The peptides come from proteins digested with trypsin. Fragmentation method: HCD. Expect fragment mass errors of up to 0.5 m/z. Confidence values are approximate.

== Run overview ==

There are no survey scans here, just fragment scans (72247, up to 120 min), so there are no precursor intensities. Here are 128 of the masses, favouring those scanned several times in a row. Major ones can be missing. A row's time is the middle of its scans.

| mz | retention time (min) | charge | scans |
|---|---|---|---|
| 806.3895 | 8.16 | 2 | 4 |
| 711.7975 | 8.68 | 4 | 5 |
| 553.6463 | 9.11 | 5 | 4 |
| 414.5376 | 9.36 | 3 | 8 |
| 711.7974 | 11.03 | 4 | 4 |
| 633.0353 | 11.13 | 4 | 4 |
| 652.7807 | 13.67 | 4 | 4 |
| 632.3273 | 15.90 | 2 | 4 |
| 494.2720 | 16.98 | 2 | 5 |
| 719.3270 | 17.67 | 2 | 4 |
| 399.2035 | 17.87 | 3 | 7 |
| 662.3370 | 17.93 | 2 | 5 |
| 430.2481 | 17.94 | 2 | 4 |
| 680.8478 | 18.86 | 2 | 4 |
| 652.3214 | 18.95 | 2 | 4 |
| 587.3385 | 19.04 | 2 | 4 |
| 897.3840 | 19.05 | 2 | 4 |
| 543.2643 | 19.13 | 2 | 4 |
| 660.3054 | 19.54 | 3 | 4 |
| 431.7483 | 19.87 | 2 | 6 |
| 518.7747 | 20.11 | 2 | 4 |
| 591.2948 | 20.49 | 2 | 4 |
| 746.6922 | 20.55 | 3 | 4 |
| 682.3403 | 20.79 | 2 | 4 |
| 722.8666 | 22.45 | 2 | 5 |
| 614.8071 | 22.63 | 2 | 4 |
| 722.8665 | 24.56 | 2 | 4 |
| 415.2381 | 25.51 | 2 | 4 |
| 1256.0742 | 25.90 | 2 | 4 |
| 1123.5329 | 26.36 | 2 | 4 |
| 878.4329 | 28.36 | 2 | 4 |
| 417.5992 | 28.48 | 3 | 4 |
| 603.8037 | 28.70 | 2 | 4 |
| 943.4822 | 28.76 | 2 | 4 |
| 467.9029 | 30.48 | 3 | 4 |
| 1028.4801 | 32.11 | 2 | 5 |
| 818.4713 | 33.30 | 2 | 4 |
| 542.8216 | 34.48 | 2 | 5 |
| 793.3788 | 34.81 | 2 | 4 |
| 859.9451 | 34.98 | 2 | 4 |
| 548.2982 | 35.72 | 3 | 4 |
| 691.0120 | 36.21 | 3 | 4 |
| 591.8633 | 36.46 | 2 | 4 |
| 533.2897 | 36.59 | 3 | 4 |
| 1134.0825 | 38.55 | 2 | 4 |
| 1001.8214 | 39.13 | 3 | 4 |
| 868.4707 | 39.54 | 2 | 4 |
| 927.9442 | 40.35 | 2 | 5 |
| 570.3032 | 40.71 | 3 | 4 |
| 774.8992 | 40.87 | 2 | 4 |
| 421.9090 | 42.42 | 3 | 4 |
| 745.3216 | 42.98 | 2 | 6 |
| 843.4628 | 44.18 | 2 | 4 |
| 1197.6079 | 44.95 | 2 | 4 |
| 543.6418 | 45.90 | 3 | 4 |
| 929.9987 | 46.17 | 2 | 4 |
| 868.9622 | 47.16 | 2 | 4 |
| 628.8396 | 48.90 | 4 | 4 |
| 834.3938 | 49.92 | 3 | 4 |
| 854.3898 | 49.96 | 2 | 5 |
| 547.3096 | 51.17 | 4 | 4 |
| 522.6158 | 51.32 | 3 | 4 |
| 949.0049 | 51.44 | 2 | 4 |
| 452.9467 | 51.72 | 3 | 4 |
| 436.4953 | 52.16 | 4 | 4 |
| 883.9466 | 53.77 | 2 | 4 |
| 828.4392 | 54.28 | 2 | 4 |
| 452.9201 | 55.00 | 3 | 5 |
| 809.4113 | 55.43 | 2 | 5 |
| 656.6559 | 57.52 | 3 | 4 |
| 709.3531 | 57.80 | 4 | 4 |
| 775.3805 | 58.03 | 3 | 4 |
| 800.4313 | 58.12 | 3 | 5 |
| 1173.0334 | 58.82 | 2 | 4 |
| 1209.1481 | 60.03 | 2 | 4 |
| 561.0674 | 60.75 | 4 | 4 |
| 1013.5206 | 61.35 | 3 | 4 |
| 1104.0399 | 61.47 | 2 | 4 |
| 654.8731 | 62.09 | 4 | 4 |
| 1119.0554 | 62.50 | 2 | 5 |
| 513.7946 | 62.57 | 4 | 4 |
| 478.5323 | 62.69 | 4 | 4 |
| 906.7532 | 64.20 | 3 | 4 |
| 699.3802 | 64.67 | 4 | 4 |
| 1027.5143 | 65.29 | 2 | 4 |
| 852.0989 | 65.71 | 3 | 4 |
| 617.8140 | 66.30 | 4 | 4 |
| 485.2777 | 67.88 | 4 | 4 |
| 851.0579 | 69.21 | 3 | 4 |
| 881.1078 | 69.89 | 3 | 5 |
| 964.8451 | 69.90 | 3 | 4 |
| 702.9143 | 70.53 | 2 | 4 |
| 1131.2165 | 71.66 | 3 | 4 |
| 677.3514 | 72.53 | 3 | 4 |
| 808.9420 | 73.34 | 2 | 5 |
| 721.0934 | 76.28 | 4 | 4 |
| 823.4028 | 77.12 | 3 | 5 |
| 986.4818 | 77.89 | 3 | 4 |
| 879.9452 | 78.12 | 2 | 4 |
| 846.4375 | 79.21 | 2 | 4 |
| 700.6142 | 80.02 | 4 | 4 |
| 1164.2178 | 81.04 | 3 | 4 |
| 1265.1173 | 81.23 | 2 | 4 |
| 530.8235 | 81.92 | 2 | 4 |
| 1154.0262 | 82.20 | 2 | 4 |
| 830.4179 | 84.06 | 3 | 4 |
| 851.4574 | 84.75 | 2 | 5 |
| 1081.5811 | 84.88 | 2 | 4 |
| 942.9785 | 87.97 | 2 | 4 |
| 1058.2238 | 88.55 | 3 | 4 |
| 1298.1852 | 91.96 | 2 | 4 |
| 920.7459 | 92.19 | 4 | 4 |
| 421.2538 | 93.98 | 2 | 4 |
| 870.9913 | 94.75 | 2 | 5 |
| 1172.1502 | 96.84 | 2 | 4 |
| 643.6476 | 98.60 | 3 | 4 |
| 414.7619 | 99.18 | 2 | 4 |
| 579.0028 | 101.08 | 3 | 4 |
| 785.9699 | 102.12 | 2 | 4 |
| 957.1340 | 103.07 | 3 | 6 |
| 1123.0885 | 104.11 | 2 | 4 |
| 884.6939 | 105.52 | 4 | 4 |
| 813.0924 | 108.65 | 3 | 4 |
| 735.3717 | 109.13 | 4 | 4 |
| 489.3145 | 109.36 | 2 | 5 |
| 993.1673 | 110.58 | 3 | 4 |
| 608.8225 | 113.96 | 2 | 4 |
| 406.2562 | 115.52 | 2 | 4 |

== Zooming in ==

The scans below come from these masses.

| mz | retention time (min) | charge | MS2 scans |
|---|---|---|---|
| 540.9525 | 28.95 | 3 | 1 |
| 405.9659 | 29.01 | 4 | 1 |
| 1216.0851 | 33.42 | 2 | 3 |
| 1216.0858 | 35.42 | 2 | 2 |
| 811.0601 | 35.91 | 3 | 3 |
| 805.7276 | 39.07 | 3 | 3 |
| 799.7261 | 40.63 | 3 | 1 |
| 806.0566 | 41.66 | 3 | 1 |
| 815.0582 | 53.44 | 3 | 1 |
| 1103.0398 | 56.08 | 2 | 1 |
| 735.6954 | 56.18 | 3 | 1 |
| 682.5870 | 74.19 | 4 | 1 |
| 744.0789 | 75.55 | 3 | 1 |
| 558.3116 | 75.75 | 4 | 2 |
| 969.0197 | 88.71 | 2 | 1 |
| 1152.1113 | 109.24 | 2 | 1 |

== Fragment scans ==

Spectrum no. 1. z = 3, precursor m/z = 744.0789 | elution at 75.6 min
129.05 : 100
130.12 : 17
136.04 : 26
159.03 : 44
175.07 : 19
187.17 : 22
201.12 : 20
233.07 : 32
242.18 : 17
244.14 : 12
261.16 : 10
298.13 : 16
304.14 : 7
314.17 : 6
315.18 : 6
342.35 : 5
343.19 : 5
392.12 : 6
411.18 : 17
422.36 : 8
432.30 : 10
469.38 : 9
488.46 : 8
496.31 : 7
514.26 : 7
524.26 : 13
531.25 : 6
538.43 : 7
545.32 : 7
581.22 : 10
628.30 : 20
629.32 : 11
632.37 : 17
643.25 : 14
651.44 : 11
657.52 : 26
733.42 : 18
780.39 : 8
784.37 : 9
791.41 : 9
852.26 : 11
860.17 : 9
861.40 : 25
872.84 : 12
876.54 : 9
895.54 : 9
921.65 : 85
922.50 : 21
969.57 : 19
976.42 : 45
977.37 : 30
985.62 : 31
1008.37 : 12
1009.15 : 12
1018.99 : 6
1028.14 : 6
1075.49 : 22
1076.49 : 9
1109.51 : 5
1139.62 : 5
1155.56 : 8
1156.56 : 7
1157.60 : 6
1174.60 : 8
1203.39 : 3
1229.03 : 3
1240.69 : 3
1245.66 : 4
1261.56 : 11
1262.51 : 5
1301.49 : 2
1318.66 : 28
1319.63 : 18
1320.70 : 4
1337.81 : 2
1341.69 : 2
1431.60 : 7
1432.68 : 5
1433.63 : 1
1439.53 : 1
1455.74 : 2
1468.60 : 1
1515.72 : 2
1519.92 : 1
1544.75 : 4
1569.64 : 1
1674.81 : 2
Peak identities: 921.65 is y16++ | 976.42 is y8 | 159.03 is W immonium | 233.07 is a2 | 985.62 is y17++ | 977.37 is y8 isotope | 1318.66 is y11 | 657.52 is y17+++ | 861.40 is y7 | 1075.49 is y9 | 628.30 is b11++ | 969.57 is b9 | 175.07 is y1 | 1319.63 is y11 isotope | 733.42 is y6 | 632.37 is y5 | 643.25 is b17+++ | 244.14 is b4++ or b2-NH3 | 872.84 is y15++ | 1261.56 is y10 | 261.16 is b2 | 432.30 is y3 | 791.41 is b14-NH3++ or b14-H2O++ | 1076.49 is y9 isotope | 895.54 is b8-NH3 | 1155.56 is b10 | 1156.56 is b10 isotope | 545.32 is y4 | 1431.60 is y12 | 538.43 is y9++ | 304.14 is y2 | 1262.51 is y10 isotope | 1432.68 is y12 isotope | 1544.75 is y13
Proposed peptides:
1. FIKPAELLGWVDQTSLKER	0.99

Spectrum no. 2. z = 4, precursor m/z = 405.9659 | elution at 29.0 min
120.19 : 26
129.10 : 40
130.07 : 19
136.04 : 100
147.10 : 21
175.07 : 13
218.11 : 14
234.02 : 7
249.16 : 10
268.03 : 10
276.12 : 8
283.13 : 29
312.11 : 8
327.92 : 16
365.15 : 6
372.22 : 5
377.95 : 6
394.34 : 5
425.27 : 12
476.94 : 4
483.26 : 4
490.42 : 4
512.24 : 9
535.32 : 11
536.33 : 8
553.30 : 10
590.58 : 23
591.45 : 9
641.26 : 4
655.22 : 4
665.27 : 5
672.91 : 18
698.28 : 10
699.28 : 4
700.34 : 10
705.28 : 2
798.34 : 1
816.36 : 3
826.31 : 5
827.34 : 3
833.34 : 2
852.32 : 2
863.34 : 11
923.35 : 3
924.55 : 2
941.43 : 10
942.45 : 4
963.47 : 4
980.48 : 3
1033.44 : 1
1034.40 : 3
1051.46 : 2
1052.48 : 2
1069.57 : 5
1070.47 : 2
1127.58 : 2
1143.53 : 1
Peak identities: 136.04 is Y immonium | 129.10 is y1-H2O | 120.19 is F immonium | 147.10 is y1 | 672.91 is y11++ | 218.11 is y2 | 535.32 is y9++ or b4-NH3 | 941.43 is y8 | 698.28 is y6 | 249.16 is a2 | 512.24 is y4 | 276.12 is y7+++ | 365.15 is y3 | 1069.57 is y9 | 826.31 is y7 | 699.28 is y6 isotope | 942.45 is y8 isotope | 963.47 is b8-NH3 | 641.26 is y5 | 980.48 is b8 | 827.34 is y7 isotope | 1070.47 is y9 isotope | 1052.48 is y9-NH3
Proposed peptides:
1. IYFQKDKGEFFAK	0.99

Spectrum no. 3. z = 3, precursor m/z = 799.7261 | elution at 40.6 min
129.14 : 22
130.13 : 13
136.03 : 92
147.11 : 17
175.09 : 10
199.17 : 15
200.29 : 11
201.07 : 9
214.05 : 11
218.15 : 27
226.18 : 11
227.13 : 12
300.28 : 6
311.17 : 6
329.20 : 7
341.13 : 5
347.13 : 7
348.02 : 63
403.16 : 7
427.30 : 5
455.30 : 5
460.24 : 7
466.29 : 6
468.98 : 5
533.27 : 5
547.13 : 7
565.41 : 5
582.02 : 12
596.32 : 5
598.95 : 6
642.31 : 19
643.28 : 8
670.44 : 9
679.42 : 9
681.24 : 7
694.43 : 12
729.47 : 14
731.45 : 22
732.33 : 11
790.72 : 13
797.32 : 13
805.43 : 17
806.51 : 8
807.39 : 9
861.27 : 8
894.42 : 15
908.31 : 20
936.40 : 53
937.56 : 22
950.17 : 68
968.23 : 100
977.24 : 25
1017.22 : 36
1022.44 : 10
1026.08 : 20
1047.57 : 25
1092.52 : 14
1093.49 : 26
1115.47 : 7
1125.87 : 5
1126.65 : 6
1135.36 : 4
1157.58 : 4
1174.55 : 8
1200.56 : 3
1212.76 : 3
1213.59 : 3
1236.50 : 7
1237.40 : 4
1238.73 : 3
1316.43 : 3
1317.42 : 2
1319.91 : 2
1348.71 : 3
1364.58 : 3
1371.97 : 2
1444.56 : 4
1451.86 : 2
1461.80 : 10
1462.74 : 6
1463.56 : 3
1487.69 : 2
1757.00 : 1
Peak identities: 136.03 is Y immonium | 936.40 is b8 | 1017.22 is b18-H2O++ | 218.15 is y2 | 129.14 is y1-H2O | 731.45 is y13++ | 937.56 is b8 isotope | 1026.08 is b18++ | 642.31 is b6 | 147.11 is y1 | 805.43 is b7 | 894.42 is y8 | 1092.52 is y19++ | 797.32 is y7 | 214.05 is b2 | 1461.80 is y13 | 806.51 is b7 isotope | 643.28 is b6 isotope | 403.16 is b7++ | 347.13 is y3 | 329.20 is y3-H2O | 1236.50 is y11 | 460.24 is y4 | 1462.74 is y13 isotope | 311.17 is b3 | 1237.40 is y11 isotope | 1364.58 is y12
Proposed peptides:
1. GRPVTMYMPKDQVD(-18.01)SYSLEAK	0.75
2. GRPVTMYMPKD(-18.01)QVDSYSLEAK	0.05
The fragments leave the site open.

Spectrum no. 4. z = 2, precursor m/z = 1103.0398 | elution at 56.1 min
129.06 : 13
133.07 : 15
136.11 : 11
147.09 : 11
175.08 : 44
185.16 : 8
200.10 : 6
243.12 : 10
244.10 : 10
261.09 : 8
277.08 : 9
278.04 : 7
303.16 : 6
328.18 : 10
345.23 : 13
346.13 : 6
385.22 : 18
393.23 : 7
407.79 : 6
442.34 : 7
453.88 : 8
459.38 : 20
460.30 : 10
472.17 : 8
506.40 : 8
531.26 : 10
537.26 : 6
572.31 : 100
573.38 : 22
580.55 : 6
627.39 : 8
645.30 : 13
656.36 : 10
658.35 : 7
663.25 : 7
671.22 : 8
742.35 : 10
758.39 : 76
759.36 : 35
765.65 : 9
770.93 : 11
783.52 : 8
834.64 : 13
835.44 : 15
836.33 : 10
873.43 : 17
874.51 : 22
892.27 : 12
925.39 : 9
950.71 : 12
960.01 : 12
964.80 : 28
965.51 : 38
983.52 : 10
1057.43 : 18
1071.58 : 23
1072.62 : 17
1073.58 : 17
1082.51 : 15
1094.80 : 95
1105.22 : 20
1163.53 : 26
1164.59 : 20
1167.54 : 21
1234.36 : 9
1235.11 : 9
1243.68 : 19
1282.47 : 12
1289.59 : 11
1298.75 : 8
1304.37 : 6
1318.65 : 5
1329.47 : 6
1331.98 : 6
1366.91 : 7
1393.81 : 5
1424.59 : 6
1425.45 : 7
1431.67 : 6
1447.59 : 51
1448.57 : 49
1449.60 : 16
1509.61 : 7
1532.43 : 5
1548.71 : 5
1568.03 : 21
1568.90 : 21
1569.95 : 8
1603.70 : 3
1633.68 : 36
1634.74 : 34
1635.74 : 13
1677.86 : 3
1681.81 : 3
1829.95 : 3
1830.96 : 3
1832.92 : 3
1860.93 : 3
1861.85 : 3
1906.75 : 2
Peak identities: 572.31 is y5 | 1094.80 is prec-NH3++ | 758.39 is y7 | 1447.59 is b12 | 1448.57 is b12 isotope | 175.08 is y1 | 1633.68 is b14 | 759.36 is y7 isotope | 1634.74 is b14 isotope | 573.38 is y5 isotope | 459.38 is y4 | 873.43 is y8 | 835.44 is y15++ | 345.23 is y3 | 892.27 is b7 | 770.93 is y14++ | 328.18 is y3-NH3 | 277.08 is b2 | 506.40 is y10-H2O++ | 442.34 is y4-NH3 | 537.26 is b4 | 1832.92 is a16 | 1860.93 is b16 | 1861.85 is b16 isotope
Proposed peptides:
1. FEMEQNLRQGVDADINGLR	0.99

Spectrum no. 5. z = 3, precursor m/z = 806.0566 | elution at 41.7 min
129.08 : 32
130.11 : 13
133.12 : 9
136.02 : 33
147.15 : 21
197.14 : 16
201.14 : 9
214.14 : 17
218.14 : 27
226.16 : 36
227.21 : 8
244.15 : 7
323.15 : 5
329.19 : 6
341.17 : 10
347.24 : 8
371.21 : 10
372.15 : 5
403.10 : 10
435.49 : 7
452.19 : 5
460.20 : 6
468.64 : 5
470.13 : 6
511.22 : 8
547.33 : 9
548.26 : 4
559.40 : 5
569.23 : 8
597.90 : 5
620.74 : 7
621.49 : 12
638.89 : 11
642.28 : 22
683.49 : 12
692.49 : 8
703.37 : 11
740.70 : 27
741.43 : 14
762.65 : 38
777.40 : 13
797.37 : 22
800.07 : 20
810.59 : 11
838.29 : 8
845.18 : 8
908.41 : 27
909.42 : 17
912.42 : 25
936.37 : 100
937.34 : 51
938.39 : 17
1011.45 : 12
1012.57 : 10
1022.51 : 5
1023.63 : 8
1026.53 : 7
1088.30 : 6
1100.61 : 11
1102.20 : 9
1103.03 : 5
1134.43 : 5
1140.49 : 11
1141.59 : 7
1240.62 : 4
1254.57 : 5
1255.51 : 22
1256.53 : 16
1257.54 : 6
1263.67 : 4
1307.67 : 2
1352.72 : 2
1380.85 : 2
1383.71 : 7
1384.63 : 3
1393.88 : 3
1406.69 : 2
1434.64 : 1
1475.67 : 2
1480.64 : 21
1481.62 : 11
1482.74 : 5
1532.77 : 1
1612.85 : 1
Peak identities: 936.37 is b8 | 937.34 is b8 isotope | 136.02 is Y immonium | 129.08 is y1-H2O | 908.41 is a8 | 740.70 is y13++ | 218.14 is y2 | 912.42 is y8 | 797.37 is y7 | 642.28 is b6 | 1255.51 is y11 | 1480.64 is y13 | 147.15 is y1 | 800.07 is prec-H2O+++ | 214.14 is b2 | 1256.53 is y11 isotope | 777.40 is a7 | 1011.45 is y9 | 683.49 is y12-H2O++ | 1481.62 is y13 isotope | 810.59 is b14++ | 638.89 is b11++ | 1140.49 is y10 | 703.37 is b12++ | 403.10 is b7++ | 1012.57 is y9 isotope | 547.33 is y5 | 1102.20 is y19++ | 201.14 is y2-NH3 | 511.22 is b5 | 692.49 is y12++ | 347.24 is y3 | 1026.53 is b18-H2O++ | 1383.71 is y12 | 1141.59 is y10 isotope | 460.20 is y4 | 329.19 is y3-H2O | 468.64 is b8++ | 548.26 is y5 isotope | 1384.63 is y12 isotope
Proposed peptides:
1. GRPVTMYMPKDQ(+0.98)VDSYSLEAK	0.98

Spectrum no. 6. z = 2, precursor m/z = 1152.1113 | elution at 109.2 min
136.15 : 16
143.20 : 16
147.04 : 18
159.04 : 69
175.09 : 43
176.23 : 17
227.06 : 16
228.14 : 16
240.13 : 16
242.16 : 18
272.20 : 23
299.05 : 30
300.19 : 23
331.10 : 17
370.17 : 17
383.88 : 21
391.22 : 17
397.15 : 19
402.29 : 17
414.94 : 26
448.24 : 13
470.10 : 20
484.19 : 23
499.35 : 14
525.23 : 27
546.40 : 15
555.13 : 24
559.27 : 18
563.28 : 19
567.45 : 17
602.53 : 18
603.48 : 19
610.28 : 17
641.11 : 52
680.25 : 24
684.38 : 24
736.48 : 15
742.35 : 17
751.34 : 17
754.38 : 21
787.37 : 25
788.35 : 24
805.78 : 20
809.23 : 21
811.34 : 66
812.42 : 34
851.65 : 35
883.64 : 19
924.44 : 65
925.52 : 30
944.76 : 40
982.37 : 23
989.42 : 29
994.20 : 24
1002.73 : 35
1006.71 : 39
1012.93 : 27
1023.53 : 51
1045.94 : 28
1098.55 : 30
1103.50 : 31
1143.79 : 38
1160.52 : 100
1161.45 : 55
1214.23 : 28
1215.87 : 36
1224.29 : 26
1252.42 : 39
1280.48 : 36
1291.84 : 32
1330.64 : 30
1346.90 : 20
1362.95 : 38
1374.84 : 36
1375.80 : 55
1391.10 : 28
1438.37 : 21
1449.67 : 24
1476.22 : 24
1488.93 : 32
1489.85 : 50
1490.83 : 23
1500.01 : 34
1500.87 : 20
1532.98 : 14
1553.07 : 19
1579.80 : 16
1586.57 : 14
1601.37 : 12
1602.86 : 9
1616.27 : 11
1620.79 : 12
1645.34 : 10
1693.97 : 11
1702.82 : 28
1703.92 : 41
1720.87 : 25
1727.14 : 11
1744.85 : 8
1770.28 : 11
Peak identities: 1160.52 is y10 | 159.04 is W immonium | 811.34 is y7 | 924.44 is y8 | 1161.45 is y10 isotope | 641.11 is y5 | 1023.53 is y9 | 175.09 is y1 | 1280.48 is b11 | 1374.84 is y12 | 1002.73 is y18++ | 812.42 is y7 isotope | 1488.93 is y13 | 925.52 is y8 isotope | 1702.82 is y15 | 414.94 is b3 | 787.37 is a7 | 684.38 is b6-H2O | 484.19 is b4-H2O | 272.20 is a2 | 754.38 is y6 | 397.15 is b3-H2O
Proposed peptides:
1. IWDSVTLNTLHVIGIGFFDR	0.99

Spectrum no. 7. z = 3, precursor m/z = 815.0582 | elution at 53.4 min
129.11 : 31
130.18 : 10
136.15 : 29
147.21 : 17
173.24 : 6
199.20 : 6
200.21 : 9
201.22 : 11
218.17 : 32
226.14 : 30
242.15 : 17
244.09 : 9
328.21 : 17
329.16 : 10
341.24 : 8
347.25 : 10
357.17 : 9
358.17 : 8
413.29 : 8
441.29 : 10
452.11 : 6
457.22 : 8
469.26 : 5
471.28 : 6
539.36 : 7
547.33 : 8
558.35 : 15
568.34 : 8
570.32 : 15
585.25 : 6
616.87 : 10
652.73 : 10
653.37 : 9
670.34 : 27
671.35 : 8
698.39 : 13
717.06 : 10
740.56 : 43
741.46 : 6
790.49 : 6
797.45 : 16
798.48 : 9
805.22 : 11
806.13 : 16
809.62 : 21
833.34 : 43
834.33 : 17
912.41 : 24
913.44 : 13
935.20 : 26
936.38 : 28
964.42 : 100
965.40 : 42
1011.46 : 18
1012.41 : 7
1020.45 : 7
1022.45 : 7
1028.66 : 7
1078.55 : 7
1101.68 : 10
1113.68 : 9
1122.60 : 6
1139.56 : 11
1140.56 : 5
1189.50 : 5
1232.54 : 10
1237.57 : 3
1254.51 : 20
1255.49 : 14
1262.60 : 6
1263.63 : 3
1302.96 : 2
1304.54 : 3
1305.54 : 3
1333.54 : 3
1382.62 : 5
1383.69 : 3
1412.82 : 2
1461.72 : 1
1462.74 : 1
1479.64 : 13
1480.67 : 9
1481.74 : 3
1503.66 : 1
Relative to scan 5, this peptide measures about 27.00 Da heavier. Shared peaks include scan 5's y1, y2, y3, y5, y7, y8, y9 and y13++. Shifted by that mass, divided by the ion's charge: scan 5's b11++ to 652.73, b12++ to 717.06.
Peak identities: 964.42 is b8 | 833.34 is b7 | 740.56 is y13++ | 965.40 is b8 isotope | 218.17 is y2 | 129.11 is y1-H2O | 136.15 is Y immonium | 670.34 is b6 | 912.41 is y8 | 1254.51 is y11 | 1011.46 is y9 | 242.15 is b2 | 834.33 is b7 isotope | 147.21 is y1 | 797.45 is y7 | 806.13 is y14++ | 570.32 is y10++ | 1255.49 is y11 isotope | 913.44 is y8 isotope | 1479.64 is y13 | 1139.56 is y10 | 201.22 is y2-NH3 | 347.25 is y3 | 1101.68 is y19++ | 652.73 is b11++ | 717.06 is b12++ | 200.21 is y2-H2O | 1480.67 is y13 isotope | 798.48 is y7 isotope | 1113.68 is b19++ | 547.33 is y5 | 671.35 is b6 isotope | 539.36 is b5 | 1012.41 is y9 isotope | 1122.60 is y10-NH3 | 1140.56 is y10 isotope | 1189.50 is b10 | 1382.62 is y12 | 1383.69 is y12 isotope | 1237.57 is y11-NH3 | 1304.54 is b11 | 1305.54 is b11 isotope | 1461.72 is y13-H2O
Proposed peptides:
1. (+27.99)-GRPVTMYMPKDQVDSYSLEAK	0.65

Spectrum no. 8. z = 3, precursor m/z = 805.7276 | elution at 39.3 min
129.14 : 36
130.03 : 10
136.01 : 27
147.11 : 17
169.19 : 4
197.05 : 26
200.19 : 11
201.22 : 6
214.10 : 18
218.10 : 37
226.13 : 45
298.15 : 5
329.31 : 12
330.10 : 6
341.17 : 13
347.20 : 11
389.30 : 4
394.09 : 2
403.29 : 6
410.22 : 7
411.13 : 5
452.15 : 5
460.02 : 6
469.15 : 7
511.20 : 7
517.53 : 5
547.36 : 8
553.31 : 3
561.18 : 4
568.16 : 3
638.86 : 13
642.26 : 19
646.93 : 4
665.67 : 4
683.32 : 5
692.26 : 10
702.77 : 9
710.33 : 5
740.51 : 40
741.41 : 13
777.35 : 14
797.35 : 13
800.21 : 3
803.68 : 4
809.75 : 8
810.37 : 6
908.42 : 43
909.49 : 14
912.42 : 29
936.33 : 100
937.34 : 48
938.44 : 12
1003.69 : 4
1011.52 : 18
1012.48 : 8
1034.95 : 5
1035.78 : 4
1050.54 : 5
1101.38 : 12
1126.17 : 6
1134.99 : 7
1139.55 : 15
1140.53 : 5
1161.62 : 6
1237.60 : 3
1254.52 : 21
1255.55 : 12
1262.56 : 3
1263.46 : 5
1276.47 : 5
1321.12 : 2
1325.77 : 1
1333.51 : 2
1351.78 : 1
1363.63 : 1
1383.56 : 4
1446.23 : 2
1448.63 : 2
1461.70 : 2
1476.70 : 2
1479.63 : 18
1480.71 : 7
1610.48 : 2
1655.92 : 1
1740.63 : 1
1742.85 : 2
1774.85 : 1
Against scan 5, this peptide measures about 0.99 Da lighter. Shared peaks include scan 5's y1, y2, y3, y5, y7, y8, y9 and y13++.
Peak identities: 936.33 is b8 | 937.34 is b8 isotope | 908.42 is a8 | 740.51 is y13++ | 218.10 is y2 | 129.14 is y1-H2O | 912.42 is y8 | 136.01 is Y immonium | 197.05 is b2-NH3 | 1254.52 is y11 | 642.26 is b6 | 1479.63 is y13 | 1011.52 is y9 | 214.10 is b2 | 147.11 is y1 | 1139.55 is y10 | 777.35 is a7 | 638.86 is b11++ | 797.35 is y7 | 1255.55 is y11 isotope | 1101.38 is y19++ | 200.19 is y2-H2O | 347.20 is y3 | 692.26 is y12++ or y6-H2O | 702.77 is b12++ | 809.75 is b14++ | 547.36 is y5 | 1012.48 is y9 isotope | 1134.99 is b20++ | 410.22 is b4 | 511.20 is b5 | 1480.71 is y13 isotope | 1161.62 is b10 | 403.29 is b7++ | 1126.17 is b20-H2O++ | 710.33 is y6 | 1140.53 is y10 isotope | 1276.47 is b11 | 1034.95 is b18++ | 1003.69 is y17++ | 1237.60 is y11-NH3
Proposed peptides:
1. GRPVTMYMPKDQVDSYSLEAK	0.99

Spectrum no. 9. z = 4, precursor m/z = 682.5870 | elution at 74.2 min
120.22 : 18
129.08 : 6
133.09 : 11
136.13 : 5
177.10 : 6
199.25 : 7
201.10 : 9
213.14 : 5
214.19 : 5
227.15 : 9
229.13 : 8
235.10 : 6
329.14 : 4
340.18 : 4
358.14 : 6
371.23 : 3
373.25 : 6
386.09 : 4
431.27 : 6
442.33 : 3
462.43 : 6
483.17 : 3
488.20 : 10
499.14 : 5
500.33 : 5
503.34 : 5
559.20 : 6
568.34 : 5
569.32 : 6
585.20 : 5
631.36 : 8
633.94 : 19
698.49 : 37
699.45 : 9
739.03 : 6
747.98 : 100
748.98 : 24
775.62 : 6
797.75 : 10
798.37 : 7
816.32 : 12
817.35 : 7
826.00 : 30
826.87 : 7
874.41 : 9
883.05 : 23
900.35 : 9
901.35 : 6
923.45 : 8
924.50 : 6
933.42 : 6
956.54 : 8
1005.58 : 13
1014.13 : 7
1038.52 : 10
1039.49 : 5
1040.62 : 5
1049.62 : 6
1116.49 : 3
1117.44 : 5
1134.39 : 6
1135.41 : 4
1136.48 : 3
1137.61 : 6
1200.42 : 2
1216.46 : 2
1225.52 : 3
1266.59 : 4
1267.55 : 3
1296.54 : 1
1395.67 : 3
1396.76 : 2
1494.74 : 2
Peak identities: 747.98 is y12++ | 698.49 is y11++ | 826.00 is y14++ | 883.05 is y15++ | 633.94 is y10++ | 120.22 is F immonium | 816.32 is b8 | 1038.52 is y8 | 797.75 is y13++ | 874.41 is y15-NH3++ or y15-H2O++ | 631.36 is y5 | 923.45 is y7 | 956.54 is y16++ | 1014.13 is y17++ | 817.35 is b8 isotope | 798.37 is b8-H2O | 1134.39 is b11 | 569.32 is y9++ | 129.08 is y1-H2O | 924.50 is y7 isotope | 1137.61 is y9 | 358.14 is a4 | 462.43 is y7++ | 503.34 is y4 | 136.13 is Y immonium | 1117.44 is b11-NH3 | 214.19 is b2 | 1039.49 is y8 isotope | 329.14 is b3 | 1135.41 is b11 isotope | 1266.59 is y10 | 386.09 is b4 | 1116.49 is b11-H2O | 1395.67 is y11 | 483.17 is b5 | 1267.55 is y10 isotope | 1494.74 is y12 | 1396.76 is y11 isotope | 1216.46 is b12-NH3
Proposed peptides:
1. VNDGPFADFNGVVEEVDYEKSRLK	0.99

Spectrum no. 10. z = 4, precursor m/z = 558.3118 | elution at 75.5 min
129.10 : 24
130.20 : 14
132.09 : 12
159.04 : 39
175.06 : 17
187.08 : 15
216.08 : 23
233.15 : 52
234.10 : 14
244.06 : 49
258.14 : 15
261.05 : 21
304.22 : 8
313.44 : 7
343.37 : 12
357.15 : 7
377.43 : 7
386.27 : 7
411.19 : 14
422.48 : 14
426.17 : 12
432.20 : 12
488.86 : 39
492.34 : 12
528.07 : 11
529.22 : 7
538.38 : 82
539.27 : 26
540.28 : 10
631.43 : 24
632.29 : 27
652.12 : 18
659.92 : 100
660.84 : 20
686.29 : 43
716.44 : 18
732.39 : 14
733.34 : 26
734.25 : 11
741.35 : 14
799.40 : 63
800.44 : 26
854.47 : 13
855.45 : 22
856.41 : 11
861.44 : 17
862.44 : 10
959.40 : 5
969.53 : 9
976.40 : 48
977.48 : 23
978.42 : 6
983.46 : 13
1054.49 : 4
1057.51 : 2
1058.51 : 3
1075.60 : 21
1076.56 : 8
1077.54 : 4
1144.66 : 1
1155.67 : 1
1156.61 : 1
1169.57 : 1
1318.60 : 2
The same neutral mass as scan 1, in a different charge state and at about the same time. The peaks in common include scan 1's y3, y5, y6, y7, y8, y9, y9++ and y11.
Peak identities: 659.92 is y11++ | 538.38 is y9++ | 799.40 is b7 | 233.15 is a2 | 244.06 is b4++ | 976.40 is y8 | 686.29 is b6 | 159.04 is W immonium | 488.86 is y8++ | 632.29 is y5 | 733.34 is y6 | 800.44 is b7 isotope | 631.43 is y10++ | 977.48 is y8 isotope | 261.05 is b2 | 1075.60 is y9 | 716.44 is y12++ | 861.44 is y7 | 175.06 is y1 | 432.20 is y3 | 734.25 is y6 isotope | 862.44 is y7 isotope | 969.53 is b9 | 304.22 is y2 | 1076.56 is y9 isotope | 959.40 is y8-NH3 | 1058.51 is y9-NH3 | 1318.60 is y11 | 1057.51 is y9-H2O | 1155.67 is b10
Proposed peptides:
1. FIKPAELLGWVDQTSLKER	0.99

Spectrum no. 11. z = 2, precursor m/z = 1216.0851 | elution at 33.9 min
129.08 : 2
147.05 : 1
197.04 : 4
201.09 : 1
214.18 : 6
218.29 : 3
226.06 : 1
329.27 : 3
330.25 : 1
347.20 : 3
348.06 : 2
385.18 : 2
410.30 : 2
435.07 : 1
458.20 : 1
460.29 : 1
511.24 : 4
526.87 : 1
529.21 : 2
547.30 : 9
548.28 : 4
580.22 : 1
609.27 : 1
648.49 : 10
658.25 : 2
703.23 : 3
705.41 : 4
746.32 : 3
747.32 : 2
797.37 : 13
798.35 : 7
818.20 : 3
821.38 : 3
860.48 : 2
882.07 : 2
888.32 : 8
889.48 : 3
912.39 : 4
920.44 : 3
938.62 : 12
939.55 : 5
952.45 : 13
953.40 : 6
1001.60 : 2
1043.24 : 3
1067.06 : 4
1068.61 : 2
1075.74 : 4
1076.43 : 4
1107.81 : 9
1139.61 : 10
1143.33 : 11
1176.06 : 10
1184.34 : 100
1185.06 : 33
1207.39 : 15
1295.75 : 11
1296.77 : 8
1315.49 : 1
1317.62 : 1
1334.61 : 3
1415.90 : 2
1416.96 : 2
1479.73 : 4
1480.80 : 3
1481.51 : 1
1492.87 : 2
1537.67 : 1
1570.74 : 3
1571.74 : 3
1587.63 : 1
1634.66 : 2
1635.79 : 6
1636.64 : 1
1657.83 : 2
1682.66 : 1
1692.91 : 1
Compared with scan 8, this peptide measures about 15.99 Da heavier. Recurring here: that scan's b5, y2, y3, y5, y7, y8, y10 and y13. Moved by the same mass, divided by the ion's charge: scan 8's b6 to 658.25, b8 to 952.45, b20++ to 1143.33.
Peak identities: 1207.39 is prec-H2O++ | 952.45 is b8 | 797.37 is y7 | 1143.33 is b20++ | 1139.61 is y10 | 1107.81 is b19++ | 547.30 is y5 | 798.35 is y7 isotope | 953.40 is b8 isotope | 214.18 is b2 | 1479.73 is y13 | 912.39 is y8 | 548.28 is y5 isotope | 197.04 is b2-NH3 | 511.24 is b5 | 1480.80 is y13 isotope | 821.38 is b7 | 329.27 is y3-H2O | 347.20 is y3 | 218.29 is y2 | 1634.66 is b14 | 410.30 is b4 | 658.25 is b6 | 129.08 is y1-H2O | 460.29 is y4
Proposed peptides:
1. GRPVTM(+15.99)YMPKDQVDSYSLEAK	0.95

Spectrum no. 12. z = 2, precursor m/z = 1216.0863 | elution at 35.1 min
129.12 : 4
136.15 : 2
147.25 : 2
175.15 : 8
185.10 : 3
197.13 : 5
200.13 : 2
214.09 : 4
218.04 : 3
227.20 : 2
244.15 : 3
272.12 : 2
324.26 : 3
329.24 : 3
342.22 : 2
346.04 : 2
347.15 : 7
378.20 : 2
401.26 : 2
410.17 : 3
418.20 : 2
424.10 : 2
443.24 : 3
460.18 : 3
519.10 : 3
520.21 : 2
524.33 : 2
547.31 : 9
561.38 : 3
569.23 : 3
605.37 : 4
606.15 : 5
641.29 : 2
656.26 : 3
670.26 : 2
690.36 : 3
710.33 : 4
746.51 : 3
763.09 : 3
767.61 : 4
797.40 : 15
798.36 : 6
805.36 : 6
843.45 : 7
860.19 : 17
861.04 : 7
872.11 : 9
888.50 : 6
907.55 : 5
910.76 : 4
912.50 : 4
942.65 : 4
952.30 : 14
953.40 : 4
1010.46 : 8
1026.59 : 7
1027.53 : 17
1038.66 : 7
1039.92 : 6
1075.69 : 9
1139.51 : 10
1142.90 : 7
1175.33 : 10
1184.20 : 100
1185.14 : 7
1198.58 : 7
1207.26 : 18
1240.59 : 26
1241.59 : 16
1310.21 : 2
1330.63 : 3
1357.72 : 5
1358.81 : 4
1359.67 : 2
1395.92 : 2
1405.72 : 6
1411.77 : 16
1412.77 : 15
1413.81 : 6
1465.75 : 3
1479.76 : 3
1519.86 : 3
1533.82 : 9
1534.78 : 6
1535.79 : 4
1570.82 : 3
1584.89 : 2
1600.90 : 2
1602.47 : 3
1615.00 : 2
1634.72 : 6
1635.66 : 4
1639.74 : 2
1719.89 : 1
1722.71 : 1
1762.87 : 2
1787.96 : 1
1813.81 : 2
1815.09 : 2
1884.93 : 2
The same precursor as scan 11. A modification may sit on another residue here, which would move the fragments between the two sites. Shared peaks include scan 11's y2, y3, y4, y5, y7, y8, y10 and y13.
Peak identities: 1207.26 is prec-H2O++ | 797.40 is y7 | 952.30 is b8 | 1139.51 is y10 | 547.31 is y5 | 347.15 is y3 | 805.36 is b7 | 1634.72 is b14 | 798.36 is y7 isotope | 197.13 is b2-NH3 | 953.40 is b8 isotope | 912.50 is y8 | 1635.66 is b14 isotope | 129.12 is y1-H2O | 214.09 is b2 | 710.33 is y6 | 1479.76 is y13 | 218.04 is y2 | 329.24 is y3-H2O | 410.17 is b4 | 460.18 is y4 | 443.24 is y4-NH3 | 200.13 is y2-H2O | 136.15 is Y immonium
Proposed peptides:
1. GRPVTMYM(+15.99)PKDQVDSYSLEAK	0.95

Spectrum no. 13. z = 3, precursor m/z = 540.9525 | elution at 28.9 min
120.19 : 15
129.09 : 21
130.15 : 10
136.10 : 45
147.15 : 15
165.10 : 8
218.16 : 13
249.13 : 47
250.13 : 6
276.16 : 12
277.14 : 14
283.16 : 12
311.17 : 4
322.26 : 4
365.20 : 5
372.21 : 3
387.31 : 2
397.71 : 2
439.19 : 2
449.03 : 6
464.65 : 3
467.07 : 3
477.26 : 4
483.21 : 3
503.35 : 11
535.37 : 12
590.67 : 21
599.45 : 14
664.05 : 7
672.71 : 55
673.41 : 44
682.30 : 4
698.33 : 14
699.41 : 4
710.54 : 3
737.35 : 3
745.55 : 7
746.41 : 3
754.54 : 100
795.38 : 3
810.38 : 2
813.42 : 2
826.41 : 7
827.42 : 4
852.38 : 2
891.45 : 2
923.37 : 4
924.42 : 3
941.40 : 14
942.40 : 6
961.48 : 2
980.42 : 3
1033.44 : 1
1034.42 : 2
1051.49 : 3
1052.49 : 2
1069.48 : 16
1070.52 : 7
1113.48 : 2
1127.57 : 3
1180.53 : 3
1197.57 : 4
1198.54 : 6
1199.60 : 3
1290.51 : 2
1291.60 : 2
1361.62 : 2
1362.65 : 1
The same neutral mass as scan 2, in a different charge state and at about the same time. The peaks in common include that scan's y2, y3, y6, y7, y7+++, y8, y9 and y11++.
Peak identities: 754.54 is y12++ | 672.71 is y11++ | 249.13 is a2 | 136.10 is Y immonium | 590.67 is y10-H2O++ or y10-NH3++ | 129.09 is y1-H2O | 1069.48 is y9 | 147.15 is y1 | 120.19 is F immonium | 277.14 is b2 | 698.33 is y6 | 599.45 is y10++ | 941.40 is y8 | 218.16 is y2 | 535.37 is y9++ | 276.16 is y7+++ | 503.35 is y12+++ | 1070.52 is y9 isotope | 826.41 is y7 | 942.40 is y8 isotope | 365.20 is y3 | 827.42 is y7 isotope | 699.41 is y6 isotope | 1197.57 is y10 | 980.42 is b8 | 795.38 is b6 | 1051.49 is y9-H2O | 1180.53 is y10-NH3
Proposed peptides:
1. IYFQKDKGEFFAK	0.99

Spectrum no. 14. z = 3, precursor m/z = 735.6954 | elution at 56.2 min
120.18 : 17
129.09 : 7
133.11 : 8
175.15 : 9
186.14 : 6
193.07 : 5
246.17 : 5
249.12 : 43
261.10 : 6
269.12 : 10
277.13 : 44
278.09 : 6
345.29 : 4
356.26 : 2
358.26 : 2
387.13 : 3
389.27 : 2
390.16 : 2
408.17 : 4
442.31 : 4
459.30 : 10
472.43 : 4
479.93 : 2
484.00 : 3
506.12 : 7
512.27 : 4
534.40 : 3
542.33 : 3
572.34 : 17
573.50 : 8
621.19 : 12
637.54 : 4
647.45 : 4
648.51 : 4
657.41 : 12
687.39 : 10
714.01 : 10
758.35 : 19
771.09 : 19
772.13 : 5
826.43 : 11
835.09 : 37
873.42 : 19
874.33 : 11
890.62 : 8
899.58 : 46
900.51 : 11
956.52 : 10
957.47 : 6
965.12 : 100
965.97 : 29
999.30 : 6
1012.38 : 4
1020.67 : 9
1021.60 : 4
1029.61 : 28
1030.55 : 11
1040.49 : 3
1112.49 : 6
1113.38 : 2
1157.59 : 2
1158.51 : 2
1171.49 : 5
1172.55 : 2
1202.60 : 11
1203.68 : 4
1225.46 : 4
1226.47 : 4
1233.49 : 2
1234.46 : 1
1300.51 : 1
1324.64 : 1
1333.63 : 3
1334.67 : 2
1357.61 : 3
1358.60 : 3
The same neutral mass as scan 4, in a different charge state and at about the same time. Recurring here: scan 4's y1, y3, y4, y5, y7, y8, y14++ and y15++.
Peak identities: 965.12 is y17++ | 899.58 is y16++ | 277.13 is b2 | 249.12 is a2 | 835.09 is y15++ | 1029.61 is y10 or y18++ | 873.42 is y8 | 758.35 is y7 | 771.09 is y14++ | 572.34 is y5 | 120.18 is F immonium | 657.41 is y12++ | 826.43 is y15-NH3++ or y15-H2O++ | 874.33 is y8 isotope | 714.01 is y13++ | 459.30 is y4 | 269.12 is b4++ | 687.39 is y6 | 1020.67 is y18-H2O++ | 175.15 is y1 | 573.50 is y5 isotope | 442.31 is y4-NH3 | 408.17 is b3 | 345.29 is y3 | 1158.51 is b9-H2O | 1157.59 is y11 | 1233.49 is b10 | 1234.46 is b10 isotope
Proposed peptides:
1. FEMEQNLRQGVDADINGLR	0.99

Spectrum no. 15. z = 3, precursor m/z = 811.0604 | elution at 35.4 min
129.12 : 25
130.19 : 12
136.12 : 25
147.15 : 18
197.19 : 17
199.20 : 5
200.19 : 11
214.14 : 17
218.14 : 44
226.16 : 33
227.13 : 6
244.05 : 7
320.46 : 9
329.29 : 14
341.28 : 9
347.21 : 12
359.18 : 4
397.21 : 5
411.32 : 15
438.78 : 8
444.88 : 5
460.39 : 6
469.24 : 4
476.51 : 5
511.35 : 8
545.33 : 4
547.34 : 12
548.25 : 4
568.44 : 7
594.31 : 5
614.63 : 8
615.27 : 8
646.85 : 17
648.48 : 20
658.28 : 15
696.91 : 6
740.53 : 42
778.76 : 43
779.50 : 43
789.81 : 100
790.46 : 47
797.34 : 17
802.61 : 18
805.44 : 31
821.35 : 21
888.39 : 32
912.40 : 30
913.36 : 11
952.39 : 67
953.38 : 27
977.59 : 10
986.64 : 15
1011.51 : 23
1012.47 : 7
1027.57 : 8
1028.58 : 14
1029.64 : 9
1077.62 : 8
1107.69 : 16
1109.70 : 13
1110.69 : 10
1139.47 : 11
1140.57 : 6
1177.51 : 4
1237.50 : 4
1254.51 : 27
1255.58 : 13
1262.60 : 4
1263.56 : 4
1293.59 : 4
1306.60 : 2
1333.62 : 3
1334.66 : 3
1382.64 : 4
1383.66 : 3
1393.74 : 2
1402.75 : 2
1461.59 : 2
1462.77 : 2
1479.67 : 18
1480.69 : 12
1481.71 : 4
The same neutral mass as scan 12, in a different charge state and at about the same time. A modification may sit on another residue here, which would move the fragments between the two sites. Shared peaks include scan 12's b8, y2, y3, y5, y7, y8, y10 and y13.
Peak identities: 952.39 is b8 | 218.14 is y2 | 740.53 is y13++ | 912.40 is y8 | 1254.51 is y11 | 953.38 is b8 isotope | 129.12 is y1-H2O | 136.12 is Y immonium | 1011.51 is y9 | 821.35 is b7 | 1479.67 is y13 | 147.15 is y1 | 797.34 is y7 | 214.14 is b2 | 646.85 is b11++ | 1107.69 is b19++ | 986.64 is b17++ | 411.32 is b7++ | 658.28 is b6 | 1255.58 is y11 isotope | 1109.70 is y19++ | 547.34 is y5 | 347.21 is y3 | 1480.69 is y13 isotope | 913.36 is y8 isotope | 200.19 is y2-H2O | 1139.47 is y10 | 977.59 is b17-H2O++ | 511.35 is b5 | 1012.47 is y9 isotope | 1140.57 is y10 isotope | 1382.64 is y12 | 1177.51 is b10 | 548.25 is y5 isotope | 1237.50 is y11-NH3 | 1383.66 is y12 isotope | 1461.59 is y13-H2O | 1462.77 is y13-H2O isotope
Proposed peptides:
1. GRPVTM(+15.99)YMPKDQVDSYSLEAK	0.98

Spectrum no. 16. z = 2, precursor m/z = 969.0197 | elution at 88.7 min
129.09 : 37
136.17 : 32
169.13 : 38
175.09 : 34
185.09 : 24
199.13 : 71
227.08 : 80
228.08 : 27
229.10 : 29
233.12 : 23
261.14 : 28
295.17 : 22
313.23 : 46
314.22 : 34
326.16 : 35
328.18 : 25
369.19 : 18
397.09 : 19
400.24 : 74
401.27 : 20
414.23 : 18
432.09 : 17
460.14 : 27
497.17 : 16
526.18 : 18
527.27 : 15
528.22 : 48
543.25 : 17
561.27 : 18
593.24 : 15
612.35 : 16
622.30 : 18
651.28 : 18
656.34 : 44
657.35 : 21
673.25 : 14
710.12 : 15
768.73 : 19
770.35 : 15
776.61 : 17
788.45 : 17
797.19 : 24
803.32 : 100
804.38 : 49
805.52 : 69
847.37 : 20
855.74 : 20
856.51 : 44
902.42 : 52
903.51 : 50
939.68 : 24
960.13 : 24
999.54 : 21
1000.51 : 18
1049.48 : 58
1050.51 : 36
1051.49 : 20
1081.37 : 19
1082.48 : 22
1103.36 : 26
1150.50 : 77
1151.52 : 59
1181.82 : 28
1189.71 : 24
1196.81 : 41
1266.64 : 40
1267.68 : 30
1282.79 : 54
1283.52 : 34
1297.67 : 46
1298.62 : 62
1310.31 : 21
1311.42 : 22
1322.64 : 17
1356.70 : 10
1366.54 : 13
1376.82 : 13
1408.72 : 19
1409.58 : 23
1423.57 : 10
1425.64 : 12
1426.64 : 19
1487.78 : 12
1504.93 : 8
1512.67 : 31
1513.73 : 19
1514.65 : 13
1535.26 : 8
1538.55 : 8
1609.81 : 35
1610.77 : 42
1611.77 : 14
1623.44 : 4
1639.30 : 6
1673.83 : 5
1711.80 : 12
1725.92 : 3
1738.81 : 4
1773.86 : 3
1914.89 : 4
Peak identities: 803.32 is y6 | 227.08 is b2 | 1150.50 is y9 | 400.24 is y3 | 199.13 is a2 | 805.52 is y13++ | 1151.52 is y9 isotope | 1049.48 is y8 | 902.42 is y7 | 804.38 is y6 isotope | 528.22 is y4 | 1297.67 is y10 | 656.34 is y5 | 1610.77 is y13 isotope | 1050.51 is y8 isotope | 1609.81 is y13 | 175.09 is y1 | 1512.67 is y12 | 328.18 is b3 | 960.13 is prec-H2O++ | 1409.58 is b12 | 657.35 is y5 isotope | 401.27 is y3 isotope | 1408.72 is y11-NH3 | 1513.73 is y12 isotope | 622.30 is b6-H2O | 612.35 is a6 | 770.35 is b7-NH3 | 1425.64 is y11
Proposed peptides:
1. LLTPSQFTFVFQQPQR	0.99

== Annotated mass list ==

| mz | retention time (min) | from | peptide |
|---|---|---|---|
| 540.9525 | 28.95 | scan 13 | IYFQKDKGEFFAK |
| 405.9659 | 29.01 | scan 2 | IYFQKDKGEFFAK |
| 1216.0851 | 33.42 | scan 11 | GRPVTM(+15.99)YMPKDQVDSYSLEAK |
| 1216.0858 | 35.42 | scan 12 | GRPVTMYM(+15.99)PKDQVDSYSLEAK |
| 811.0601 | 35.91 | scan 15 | GRPVTM(+15.99)YMPKDQVDSYSLEAK |
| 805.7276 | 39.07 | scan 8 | GRPVTMYMPKDQVDSYSLEAK |
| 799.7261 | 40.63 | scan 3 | GRPVTMYMPKDQVD(-18.01)SYSLEAK (site uncertain) |
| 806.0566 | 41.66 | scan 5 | GRPVTMYMPKDQ(+0.98)VDSYSLEAK |
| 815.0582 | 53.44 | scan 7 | (+27.99)-GRPVTMYMPKDQVDSYSLEAK (uncertain) |
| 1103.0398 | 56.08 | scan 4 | FEMEQNLRQGVDADINGLR |
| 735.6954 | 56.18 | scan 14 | FEMEQNLRQGVDADINGLR |
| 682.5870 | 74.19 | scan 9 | VNDGPFADFNGVVEEVDYEKSRLK |
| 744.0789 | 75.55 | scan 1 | FIKPAELLGWVDQTSLKER |
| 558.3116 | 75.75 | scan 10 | FIKPAELLGWVDQTSLKER |
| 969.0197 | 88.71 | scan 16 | LLTPSQFTFVFQQPQR |
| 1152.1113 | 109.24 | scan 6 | IWDSVTLNTLHVIGIGFFDR |